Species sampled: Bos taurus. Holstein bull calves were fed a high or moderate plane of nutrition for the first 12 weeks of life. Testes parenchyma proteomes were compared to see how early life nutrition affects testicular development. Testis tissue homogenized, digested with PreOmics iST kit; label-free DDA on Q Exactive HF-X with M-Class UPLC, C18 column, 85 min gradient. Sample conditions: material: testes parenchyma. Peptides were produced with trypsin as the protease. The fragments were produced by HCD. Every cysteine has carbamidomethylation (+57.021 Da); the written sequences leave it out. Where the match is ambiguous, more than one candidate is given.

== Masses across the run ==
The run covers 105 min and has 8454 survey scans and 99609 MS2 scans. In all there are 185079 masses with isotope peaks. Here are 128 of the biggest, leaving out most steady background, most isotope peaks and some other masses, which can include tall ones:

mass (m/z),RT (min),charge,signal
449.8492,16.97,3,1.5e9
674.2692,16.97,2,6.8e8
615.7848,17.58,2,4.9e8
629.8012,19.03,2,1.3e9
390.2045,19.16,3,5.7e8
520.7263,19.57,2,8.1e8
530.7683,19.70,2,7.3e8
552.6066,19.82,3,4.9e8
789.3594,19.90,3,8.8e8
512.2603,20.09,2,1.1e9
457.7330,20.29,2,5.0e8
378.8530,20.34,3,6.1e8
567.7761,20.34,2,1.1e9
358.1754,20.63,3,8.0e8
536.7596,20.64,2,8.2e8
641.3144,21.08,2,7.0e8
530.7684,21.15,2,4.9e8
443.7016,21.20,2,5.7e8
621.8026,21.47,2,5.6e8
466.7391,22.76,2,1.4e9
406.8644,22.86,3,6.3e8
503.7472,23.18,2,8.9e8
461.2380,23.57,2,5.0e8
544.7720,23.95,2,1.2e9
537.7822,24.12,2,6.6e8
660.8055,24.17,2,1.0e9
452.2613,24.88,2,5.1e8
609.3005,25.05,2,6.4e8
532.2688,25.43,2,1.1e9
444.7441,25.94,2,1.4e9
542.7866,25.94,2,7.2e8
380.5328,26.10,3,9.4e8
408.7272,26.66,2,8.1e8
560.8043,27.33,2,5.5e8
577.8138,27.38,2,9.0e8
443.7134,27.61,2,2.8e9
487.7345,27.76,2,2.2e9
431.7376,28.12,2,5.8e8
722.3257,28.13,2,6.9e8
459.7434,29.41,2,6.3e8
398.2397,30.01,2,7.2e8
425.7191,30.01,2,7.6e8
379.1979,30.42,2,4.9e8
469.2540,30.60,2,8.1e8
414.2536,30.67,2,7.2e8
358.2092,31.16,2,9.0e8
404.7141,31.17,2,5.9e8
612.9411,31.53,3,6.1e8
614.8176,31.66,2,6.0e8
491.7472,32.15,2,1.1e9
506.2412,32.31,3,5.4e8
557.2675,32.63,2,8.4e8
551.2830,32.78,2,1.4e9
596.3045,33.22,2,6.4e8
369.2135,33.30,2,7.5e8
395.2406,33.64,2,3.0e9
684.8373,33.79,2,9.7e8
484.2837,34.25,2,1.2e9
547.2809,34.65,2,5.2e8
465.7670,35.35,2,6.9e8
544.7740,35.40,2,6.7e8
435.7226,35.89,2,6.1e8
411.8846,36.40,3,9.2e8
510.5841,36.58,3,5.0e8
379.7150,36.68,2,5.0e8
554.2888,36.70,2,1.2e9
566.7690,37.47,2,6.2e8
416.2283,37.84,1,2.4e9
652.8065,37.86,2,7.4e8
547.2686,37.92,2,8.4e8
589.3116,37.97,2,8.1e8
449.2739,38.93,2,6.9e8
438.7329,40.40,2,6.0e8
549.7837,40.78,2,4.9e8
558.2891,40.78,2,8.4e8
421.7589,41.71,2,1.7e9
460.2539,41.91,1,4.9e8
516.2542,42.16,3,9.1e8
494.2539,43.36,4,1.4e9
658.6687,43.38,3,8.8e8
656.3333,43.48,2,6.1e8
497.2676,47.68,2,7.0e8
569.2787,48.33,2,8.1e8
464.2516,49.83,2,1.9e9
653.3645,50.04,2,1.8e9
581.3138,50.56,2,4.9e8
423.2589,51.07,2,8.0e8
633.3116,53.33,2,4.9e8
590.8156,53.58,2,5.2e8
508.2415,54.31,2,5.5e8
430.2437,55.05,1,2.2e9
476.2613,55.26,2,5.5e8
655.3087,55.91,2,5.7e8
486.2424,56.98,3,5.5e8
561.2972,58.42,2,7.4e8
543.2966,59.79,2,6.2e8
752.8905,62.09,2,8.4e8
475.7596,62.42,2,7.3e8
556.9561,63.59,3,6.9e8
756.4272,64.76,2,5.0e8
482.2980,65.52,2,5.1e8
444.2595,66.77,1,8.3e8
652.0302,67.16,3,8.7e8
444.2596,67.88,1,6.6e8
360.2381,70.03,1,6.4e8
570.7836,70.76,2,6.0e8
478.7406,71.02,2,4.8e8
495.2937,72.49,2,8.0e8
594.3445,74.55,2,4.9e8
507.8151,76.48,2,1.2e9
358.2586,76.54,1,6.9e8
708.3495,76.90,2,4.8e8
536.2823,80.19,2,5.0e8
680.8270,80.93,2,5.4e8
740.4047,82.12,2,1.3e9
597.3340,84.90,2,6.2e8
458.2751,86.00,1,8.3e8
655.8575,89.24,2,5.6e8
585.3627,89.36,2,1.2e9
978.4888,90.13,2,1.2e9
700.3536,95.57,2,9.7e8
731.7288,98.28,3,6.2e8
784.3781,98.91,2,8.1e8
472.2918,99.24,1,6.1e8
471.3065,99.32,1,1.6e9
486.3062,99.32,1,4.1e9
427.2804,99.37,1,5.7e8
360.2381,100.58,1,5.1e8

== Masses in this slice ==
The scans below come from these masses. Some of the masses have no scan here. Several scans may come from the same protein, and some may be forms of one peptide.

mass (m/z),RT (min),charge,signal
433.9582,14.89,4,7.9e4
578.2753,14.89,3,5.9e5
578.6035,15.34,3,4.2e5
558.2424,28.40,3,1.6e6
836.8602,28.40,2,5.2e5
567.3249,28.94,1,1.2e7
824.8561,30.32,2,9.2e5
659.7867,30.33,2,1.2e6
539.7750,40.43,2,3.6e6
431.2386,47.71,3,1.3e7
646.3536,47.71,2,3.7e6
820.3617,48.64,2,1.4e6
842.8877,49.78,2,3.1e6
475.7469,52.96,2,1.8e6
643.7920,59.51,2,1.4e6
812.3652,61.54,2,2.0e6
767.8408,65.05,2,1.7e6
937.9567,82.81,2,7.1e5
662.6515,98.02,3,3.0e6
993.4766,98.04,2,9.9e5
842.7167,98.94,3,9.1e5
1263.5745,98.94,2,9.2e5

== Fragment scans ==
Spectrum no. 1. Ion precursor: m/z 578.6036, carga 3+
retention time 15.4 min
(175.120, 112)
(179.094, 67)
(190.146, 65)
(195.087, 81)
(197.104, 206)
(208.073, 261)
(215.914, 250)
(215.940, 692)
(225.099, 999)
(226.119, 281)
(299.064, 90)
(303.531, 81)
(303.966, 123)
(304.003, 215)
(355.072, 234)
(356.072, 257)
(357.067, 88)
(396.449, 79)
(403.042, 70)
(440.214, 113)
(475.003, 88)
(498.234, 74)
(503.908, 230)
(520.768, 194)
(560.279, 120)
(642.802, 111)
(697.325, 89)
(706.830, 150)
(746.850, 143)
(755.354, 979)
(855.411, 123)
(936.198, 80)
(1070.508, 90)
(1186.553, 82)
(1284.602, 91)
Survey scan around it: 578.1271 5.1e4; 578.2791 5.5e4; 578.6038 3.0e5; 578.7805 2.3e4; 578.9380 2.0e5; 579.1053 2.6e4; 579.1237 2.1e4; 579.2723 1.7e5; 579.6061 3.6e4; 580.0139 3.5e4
Sequence: SHPQVN[Deamidated]SQTGHAQGER, leaning, 80%; SHPQVNSQ[Deamidated]TGHAQGER, doubtful, 10%
Localization is not certain.
Labelled peaks (best match):
175.120 y1
195.087 internal-GH
197.104 a2
225.099 b2
226.119 internal-PQ
440.214 internal-PQVN[Deamidated]
503.908 y14^3
560.279 y5
642.802 y12^2
706.830 y13^2
746.850 y14-NH3^2
755.354 y14^2
855.411 y8
1070.508 y10
1284.602 y12

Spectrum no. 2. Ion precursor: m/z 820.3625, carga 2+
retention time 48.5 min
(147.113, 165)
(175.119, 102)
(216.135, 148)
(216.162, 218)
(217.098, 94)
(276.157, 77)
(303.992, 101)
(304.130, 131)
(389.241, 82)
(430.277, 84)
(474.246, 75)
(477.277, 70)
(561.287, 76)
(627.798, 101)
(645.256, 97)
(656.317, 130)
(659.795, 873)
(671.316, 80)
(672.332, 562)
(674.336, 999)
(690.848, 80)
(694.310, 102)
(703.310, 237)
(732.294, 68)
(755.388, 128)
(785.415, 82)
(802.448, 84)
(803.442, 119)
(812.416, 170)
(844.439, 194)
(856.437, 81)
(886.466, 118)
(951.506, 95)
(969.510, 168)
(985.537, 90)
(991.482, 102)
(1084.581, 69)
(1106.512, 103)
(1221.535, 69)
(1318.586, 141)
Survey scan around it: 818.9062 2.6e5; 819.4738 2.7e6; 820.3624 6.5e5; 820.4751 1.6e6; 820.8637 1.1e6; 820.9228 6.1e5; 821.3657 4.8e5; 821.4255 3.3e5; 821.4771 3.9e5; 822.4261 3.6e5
Sequence: FSSPDDM[Oxidation]GLP[Oxidation]GDLEK, fairly confident, 90%
Labelled peaks:
147.113 y1
217.098 b2-H2O
276.157 y2
304.130 b3-H2O
389.241 y3
561.287 y5
627.798 y12-CH4SO^2
645.256 internal-PDDM[Oxidation]GL
656.317 y6-H2O
659.795 y12^2
671.316 y13-CH4SO^2
674.336 y6
694.310 y13-H2O^2
703.310 y13^2
844.439 y8
991.482 y9
1106.512 y10
1221.535 y11
1318.586 y12

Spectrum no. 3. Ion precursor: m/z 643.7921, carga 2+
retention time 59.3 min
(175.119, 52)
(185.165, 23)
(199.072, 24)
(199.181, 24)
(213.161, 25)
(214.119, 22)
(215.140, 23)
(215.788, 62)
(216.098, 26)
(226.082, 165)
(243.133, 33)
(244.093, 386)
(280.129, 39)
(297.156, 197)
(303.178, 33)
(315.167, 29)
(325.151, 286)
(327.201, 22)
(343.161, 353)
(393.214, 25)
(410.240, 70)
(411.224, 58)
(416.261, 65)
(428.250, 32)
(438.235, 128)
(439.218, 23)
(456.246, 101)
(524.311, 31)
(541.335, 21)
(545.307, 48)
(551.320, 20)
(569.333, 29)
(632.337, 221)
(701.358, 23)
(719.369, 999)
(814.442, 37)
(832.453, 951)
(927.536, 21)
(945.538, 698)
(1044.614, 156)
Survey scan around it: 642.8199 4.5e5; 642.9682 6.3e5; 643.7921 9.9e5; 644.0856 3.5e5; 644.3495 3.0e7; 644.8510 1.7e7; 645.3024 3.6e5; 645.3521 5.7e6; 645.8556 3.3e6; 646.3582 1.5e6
Sequence: LEAMFQDMSSK, tentative, 60%
Labelled peaks:
215.140 a2
243.133 b2

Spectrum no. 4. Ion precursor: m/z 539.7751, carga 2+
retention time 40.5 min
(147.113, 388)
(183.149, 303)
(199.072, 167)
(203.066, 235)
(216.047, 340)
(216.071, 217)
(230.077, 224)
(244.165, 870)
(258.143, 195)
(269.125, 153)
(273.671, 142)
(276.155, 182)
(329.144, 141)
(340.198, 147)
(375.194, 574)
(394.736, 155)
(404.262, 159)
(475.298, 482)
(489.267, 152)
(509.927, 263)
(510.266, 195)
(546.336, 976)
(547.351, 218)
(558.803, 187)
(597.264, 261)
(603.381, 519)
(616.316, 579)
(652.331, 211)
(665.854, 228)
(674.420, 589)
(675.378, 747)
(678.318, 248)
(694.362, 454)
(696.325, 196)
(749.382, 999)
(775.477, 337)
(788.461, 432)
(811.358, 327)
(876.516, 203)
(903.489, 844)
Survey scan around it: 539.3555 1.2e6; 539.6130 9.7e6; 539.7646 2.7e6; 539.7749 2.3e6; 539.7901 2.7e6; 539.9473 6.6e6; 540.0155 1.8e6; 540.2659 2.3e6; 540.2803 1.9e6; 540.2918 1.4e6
Sequence: ESLPYNVEK, confident, 99%
Labelled peaks:
147.113 y1
199.072 b2-H2O
258.143 y2-H2O
276.155 y2
375.194 y6^2
489.267 y4
652.331 y5
749.382 y6

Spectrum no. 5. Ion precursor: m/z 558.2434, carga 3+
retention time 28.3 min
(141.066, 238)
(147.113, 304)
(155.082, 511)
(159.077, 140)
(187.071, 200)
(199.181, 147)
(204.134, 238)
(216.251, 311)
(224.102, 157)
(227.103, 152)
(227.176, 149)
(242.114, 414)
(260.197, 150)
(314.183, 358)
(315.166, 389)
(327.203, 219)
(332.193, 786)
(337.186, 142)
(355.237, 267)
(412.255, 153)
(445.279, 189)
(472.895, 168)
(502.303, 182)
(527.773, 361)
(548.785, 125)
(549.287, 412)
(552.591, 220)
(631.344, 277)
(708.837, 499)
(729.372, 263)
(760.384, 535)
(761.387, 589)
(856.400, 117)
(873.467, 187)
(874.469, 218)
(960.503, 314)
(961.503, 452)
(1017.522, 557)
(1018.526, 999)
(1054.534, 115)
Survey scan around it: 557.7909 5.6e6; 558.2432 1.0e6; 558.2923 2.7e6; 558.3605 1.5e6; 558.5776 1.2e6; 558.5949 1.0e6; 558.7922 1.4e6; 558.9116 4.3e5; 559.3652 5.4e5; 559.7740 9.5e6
Sequence: ADSDDDPEVGAGLHM[Oxidation]K, fairly confident, 90%
Labelled peaks:
147.113 y1
159.077 a2
187.071 b2
527.773 y10^2
729.372 y7
1054.534 y10

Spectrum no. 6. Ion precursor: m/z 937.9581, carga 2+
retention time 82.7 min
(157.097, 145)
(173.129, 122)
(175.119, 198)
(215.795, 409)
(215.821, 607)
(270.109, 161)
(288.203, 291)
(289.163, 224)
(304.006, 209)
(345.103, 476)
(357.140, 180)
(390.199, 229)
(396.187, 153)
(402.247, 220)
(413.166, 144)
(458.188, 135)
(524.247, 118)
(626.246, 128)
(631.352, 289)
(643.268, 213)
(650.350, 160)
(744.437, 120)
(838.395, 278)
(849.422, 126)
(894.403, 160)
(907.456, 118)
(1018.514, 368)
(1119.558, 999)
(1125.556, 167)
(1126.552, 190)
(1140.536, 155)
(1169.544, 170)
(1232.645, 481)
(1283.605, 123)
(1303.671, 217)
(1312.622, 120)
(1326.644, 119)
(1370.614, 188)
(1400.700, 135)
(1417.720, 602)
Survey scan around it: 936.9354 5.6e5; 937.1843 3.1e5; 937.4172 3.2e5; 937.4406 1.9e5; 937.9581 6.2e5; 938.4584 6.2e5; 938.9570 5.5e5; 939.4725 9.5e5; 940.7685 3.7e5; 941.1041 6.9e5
Sequence: DDNINALTNCITQLNR, confident, 99%
Labelled peaks:
175.119 y1
289.163 y2
345.103 b3
402.247 y3
458.188 b4
626.246 b6-NH3
631.352 y5
643.268 b6
744.437 y6
1018.514 y8
1119.558 y9
1232.645 y10
1303.671 y11
1400.700 y12-NH3
1417.720 y12

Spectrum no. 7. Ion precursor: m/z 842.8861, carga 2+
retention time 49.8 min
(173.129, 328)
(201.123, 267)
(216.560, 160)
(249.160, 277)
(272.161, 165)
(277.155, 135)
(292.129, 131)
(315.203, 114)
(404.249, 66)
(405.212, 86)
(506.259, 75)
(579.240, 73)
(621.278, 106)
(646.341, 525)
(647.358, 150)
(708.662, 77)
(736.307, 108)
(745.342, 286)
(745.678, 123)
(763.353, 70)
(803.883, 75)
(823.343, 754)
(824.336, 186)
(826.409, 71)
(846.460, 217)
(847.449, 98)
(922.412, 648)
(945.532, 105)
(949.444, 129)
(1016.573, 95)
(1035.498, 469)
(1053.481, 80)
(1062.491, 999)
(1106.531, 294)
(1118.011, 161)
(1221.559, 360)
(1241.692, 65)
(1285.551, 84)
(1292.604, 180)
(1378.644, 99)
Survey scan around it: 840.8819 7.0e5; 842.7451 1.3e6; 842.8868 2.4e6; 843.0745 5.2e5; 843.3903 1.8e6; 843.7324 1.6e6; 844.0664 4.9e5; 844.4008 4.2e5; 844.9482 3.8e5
Sequence: FGSTADALVSDDETTR, confident, 99%
Labelled peaks:
292.129 b3
506.259 y4
579.240 b6
621.278 y5
736.307 y6
745.342 b8-H2O
763.353 b8
823.343 y7
922.412 y8
1035.498 y9
1106.531 y10
1221.559 y11
1292.604 y12

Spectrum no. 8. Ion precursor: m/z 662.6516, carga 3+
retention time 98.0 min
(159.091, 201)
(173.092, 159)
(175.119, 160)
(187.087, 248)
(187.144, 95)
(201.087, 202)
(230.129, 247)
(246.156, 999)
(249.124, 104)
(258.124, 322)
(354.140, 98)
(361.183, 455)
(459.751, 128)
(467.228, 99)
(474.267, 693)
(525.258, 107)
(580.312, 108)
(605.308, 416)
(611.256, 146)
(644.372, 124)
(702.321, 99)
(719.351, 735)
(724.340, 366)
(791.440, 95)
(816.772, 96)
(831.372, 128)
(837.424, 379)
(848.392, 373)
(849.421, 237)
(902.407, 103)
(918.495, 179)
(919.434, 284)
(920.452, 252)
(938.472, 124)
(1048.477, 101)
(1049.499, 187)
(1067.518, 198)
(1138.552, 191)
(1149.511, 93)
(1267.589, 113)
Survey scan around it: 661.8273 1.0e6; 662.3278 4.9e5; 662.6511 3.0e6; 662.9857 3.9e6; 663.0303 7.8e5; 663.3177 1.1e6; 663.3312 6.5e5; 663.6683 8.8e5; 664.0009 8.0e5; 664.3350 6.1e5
Sequence: AWESHILTEAENMLDAR, confident, 99%
Labelled peaks:
159.091 immonium W
173.092 internal-EA-CO
175.119 y1
201.087 internal-EA
230.129 a2
246.156 y2
258.124 b2
354.140 internal-ESH
361.183 y3
467.228 internal-ESHI
474.267 y4
525.258 b9-H2O^2
605.308 y5
611.256 b5
702.321 y6-NH3
719.351 y6
724.340 b6
831.372 y7-NH3
837.424 b7
848.392 y7
902.407 y8-NH3
919.434 y8
938.472 b8
1048.477 y9
1049.499 b9-H2O
1067.518 b9
1138.552 b10
1149.511 y10
1267.589 b11

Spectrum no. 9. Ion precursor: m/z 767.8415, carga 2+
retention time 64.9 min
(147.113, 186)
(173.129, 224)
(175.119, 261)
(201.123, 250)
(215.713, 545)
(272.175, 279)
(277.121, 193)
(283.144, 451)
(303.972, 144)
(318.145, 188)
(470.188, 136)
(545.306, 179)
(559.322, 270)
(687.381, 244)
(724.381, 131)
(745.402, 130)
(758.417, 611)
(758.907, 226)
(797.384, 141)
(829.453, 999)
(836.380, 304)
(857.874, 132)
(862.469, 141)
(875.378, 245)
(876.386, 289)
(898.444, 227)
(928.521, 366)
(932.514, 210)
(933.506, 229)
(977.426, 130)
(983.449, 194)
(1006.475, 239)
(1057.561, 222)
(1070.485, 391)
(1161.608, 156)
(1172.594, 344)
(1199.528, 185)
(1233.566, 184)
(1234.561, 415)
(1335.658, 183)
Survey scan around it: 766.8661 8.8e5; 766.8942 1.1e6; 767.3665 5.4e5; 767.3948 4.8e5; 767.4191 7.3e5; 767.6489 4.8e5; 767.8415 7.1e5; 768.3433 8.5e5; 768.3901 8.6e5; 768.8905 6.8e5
Sequence: TSFESFGEM[Oxidation]LQDK, fairly confident, 90%
Labelled peaks:
147.113 y1
318.145 b3-H2O
836.380 y7
983.449 y8
1070.485 y9
1199.528 y10

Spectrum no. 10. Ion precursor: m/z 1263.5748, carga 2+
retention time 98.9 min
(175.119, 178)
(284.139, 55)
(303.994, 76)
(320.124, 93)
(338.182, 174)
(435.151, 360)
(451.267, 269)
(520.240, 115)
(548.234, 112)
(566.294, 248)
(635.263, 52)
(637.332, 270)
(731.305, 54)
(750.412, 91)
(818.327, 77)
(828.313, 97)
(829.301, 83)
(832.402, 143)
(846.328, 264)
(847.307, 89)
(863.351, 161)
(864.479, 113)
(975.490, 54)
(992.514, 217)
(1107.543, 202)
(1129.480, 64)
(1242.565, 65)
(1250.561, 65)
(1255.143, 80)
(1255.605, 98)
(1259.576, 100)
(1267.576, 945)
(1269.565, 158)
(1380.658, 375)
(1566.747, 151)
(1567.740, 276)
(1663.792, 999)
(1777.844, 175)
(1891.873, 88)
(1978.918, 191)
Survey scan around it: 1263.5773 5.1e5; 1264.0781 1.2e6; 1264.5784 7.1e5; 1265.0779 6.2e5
Sequence: DGFDISNNPWICDQNLADLYR, confident, 99%
Labelled peaks:
175.119 y1
284.139 internal-PW
320.124 b3
338.182 y2
435.151 b4
451.267 y3
520.240 a5
548.234 b5
566.294 y4
635.263 b6
637.332 y5
731.305 b7-H2O
750.412 y6
832.402 y13^2
846.328 b8-NH3
863.351 b8
975.490 y8-NH3
992.514 y8
1107.543 y9
1250.561 y10-NH3
1259.576 b11
1267.576 y10
1380.658 y11
1566.747 y12
1567.740 y12 iso1
1663.792 y13
1777.844 y14
1891.873 y15
1978.918 y16

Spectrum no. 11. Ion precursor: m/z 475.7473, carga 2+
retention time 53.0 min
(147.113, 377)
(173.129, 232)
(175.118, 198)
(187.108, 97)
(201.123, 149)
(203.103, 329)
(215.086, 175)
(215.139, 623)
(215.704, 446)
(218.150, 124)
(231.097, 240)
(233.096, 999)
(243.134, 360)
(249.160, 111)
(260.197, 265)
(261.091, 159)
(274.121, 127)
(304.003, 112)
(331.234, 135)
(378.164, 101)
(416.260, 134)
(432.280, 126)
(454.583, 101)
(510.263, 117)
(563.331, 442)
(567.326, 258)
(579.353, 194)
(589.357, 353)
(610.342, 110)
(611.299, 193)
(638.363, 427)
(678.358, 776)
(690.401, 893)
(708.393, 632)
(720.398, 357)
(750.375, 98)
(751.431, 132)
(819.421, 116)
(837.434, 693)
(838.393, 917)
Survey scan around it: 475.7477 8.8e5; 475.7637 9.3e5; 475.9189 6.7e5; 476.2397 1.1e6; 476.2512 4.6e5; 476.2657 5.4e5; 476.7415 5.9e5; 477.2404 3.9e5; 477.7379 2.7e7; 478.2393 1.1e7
Sequence: TEMTLDLK, confident, 99%
Labelled peaks:
147.113 y1
203.103 a2
231.097 b2
260.197 y2
589.357 y5
720.398 y6
Probably co-isolated: IEEFTLAK/2 at m/z 475.76, with y2 218.150, b2 243.134, y3 331.234, y4 432.280, y5 579.353, y6 708.393, y7 837.434

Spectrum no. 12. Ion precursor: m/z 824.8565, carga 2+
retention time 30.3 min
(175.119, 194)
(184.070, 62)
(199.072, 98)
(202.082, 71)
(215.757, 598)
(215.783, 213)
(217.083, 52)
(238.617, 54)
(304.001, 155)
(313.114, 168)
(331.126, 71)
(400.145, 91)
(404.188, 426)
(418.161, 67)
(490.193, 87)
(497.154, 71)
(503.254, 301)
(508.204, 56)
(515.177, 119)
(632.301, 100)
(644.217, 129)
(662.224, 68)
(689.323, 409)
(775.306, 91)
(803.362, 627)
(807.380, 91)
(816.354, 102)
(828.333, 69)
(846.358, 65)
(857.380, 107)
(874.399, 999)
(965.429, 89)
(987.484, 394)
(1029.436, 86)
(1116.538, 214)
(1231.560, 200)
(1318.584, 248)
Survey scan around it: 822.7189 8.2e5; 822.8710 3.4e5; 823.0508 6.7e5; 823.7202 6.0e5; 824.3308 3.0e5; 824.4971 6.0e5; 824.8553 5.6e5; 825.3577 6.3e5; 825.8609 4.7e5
Sequence: GGSESDELANGEVGGDR, confident, 99%
Labelled peaks:
175.119 y1
184.070 b3-H2O
199.072 internal-SE-H2O
202.082 b3
217.083 internal-SE
313.114 b4-H2O
331.126 b4
400.145 b5-H2O
404.188 y4
418.161 b5
503.254 y5
515.177 b6-H2O
632.301 y6
644.217 b7-H2O
662.224 b7
689.323 y7
775.306 b8
803.362 y8
816.354 p-NH3^2
828.333 b9-H2O
846.358 b9
857.380 y9-NH3
874.399 y9
987.484 y10
1116.538 y11
1231.560 y12
1318.584 y13

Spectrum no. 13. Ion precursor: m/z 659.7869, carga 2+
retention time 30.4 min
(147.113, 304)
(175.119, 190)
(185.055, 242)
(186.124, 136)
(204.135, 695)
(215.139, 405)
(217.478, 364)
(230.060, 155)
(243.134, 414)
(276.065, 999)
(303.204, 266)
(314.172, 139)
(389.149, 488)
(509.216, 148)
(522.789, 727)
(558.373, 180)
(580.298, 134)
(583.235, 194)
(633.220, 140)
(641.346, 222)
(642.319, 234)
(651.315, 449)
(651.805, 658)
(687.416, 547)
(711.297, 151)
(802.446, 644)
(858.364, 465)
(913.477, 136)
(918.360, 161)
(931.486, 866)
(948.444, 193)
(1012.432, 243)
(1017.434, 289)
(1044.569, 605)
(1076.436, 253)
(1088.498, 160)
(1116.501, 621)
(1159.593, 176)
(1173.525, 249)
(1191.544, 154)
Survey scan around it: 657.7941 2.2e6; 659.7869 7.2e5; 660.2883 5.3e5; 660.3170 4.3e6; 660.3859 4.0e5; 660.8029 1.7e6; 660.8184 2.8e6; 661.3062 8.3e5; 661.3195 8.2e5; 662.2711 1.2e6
Sequence: LEAM[Oxidation]FQDM[Oxidation]SSK, confident, 99%
Labelled peaks:
147.113 y1
215.139 a2
243.134 b2
314.172 b3
583.235 y5
711.297 y6
858.364 y7
1076.436 y9

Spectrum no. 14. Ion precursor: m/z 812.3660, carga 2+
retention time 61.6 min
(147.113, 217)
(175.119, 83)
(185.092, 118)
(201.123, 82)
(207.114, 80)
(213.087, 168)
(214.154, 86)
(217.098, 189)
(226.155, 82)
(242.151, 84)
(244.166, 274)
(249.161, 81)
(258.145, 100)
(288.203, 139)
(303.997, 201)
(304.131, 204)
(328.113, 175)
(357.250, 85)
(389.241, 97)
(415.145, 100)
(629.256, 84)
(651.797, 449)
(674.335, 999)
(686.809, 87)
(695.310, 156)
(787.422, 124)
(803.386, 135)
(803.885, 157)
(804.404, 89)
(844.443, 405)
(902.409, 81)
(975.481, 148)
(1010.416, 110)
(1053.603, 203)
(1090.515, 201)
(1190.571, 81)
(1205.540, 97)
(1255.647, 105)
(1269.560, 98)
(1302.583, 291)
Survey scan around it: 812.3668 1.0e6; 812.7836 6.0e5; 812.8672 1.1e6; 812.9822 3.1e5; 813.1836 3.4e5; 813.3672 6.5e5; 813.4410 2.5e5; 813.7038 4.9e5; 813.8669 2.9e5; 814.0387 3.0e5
Against scan 2, this peptide measures about 15.99 Da lighter. Recurring here: scan 2's y1, y3, y6 and y8. Shifted by that mass, divided by the ion's charge: that scan's y9 to 975.481, y10 to 1090.515, y11 to 1205.540, y12 to 1302.583, y12^2 to 651.797.
Sequence: FSSPDDMGLP[Oxidation]GDLEK, confident, 99%
Labelled peaks:
147.113 y1
185.092 internal-SP
207.114 a2
213.087 internal-PD
217.098 b2-H2O
258.145 y2-H2O
304.131 b3-H2O
328.113 internal-PDD
389.241 y3
415.145 internal-SPDD
629.256 internal-PDDMGL
651.797 y12^2
674.335 y6
686.809 y13-NH3^2
695.310 y13^2
787.422 y7
844.443 y8
975.481 y9
1090.515 y10
1205.540 y11
1302.583 y12

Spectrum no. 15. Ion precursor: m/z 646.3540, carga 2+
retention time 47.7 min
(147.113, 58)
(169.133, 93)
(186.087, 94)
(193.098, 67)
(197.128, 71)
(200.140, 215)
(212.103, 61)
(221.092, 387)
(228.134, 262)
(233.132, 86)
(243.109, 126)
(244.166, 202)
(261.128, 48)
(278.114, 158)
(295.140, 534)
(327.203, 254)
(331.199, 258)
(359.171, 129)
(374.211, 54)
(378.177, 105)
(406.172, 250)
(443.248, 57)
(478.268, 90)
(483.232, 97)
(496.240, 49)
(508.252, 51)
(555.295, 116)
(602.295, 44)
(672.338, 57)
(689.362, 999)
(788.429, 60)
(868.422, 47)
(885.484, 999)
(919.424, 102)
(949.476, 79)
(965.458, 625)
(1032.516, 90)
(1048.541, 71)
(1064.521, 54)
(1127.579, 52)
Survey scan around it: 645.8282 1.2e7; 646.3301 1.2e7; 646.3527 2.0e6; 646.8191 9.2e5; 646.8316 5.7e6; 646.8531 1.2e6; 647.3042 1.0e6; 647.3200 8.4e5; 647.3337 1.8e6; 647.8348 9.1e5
Sequence: AADHLVNVEVPK, fairly confident, 90%
Labelled peaks:
147.113 y1
244.166 y2
508.252 b5
949.476 b9
1048.541 b10
1127.579 b11-H2O
Probably co-isolated: YGGQPVPNFPSK/2 at m/z 645.83, with b2 221.092, b3 278.114, y3 331.199, b4 406.172, y4 478.268, b6 602.295, y6 689.362, y7 788.429, y8 885.484

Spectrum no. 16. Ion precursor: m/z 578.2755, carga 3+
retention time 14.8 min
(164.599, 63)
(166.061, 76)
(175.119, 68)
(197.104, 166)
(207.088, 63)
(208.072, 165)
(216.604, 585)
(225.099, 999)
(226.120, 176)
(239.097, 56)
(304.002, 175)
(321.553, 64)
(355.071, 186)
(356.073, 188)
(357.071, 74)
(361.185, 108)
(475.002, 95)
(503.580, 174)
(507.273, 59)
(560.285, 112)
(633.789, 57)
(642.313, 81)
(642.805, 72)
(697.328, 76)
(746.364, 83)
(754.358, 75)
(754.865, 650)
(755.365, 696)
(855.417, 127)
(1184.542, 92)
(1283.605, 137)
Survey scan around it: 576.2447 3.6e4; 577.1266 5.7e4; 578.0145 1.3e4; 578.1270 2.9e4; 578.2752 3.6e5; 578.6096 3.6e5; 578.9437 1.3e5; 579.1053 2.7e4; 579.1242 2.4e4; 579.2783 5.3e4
Sequence: SHPQVNSQTGHAQGER, confident, 99%
Labelled peaks:
175.119 y1
197.104 a2
207.088 b2-H2O
216.604 b4-H2O^2
225.099 b2
226.120 internal-PQ
361.185 y3
503.580 y14^3
560.285 y5
633.789 y12-NH3^2
642.313 y12^2
697.328 y6
746.364 y14-NH3^2
754.358 y7
754.865 y14^2
755.365 y14^2 iso1
855.417 y8
1184.542 y11
1283.605 y12

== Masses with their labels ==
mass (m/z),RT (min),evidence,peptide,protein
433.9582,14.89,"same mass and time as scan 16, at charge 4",SHPQVNSQTGHAQGER,MIA3
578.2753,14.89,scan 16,SHPQVNSQTGHAQGER,MIA3
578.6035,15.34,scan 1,SHPQVN[Deamidated]SQTGHAQGER (site uncertain),MIA3
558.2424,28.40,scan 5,ADSDDDPEVGAGLHM[Oxidation]K,MIA3
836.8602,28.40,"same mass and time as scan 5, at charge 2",ADSDDDPEVGAGLHM[Oxidation]K,MIA3
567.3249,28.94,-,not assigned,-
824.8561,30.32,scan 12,GGSESDELANGEVGGDR,MIA3
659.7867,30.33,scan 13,LEAM[Oxidation]FQDM[Oxidation]SSK,MIA3
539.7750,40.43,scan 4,ESLPYNVEK,MIA3
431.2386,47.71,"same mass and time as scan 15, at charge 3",AADHLVNVEVPK,MIA3
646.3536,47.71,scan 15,AADHLVNVEVPK,MIA3
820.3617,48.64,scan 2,FSSPDDM[Oxidation]GLP[Oxidation]GDLEK,MIA3
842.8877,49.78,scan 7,FGSTADALVSDDETTR,MIA3
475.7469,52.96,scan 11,TEMTLDLK,MIA3
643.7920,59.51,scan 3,LEAMFQDMSSK (uncertain),"MIA3, if the peptide is right"
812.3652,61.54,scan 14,FSSPDDMGLP[Oxidation]GDLEK,MIA3
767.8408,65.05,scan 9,TSFESFGEM[Oxidation]LQDK,MIA3
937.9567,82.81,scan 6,DDNINALTNCITQLNR,MIA3
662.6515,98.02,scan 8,AWESHILTEAENMLDAR,MIA3
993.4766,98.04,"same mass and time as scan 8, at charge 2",AWESHILTEAENMLDAR,MIA3
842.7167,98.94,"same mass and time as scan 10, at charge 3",DGFDISNNPWICDQNLADLYR,LRG1
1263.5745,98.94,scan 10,DGFDISNNPWICDQNLADLYR,LRG1

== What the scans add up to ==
- Scans 1, 2, 4, 5, 6, 7, 8, 9, 11, 12, 13, 14, 15 and 16: 12 peptides of Transport and Golgi organization protein 1 homolog (MIA3, Q0VC16). These scans cover residues 209-237, 269-276, 279-294, 434-461, 631-645, 945-955, 962-970, 978-994, 1396-1411 and 1424-1440 of its 1905 residues. Scan 3 may belong here too.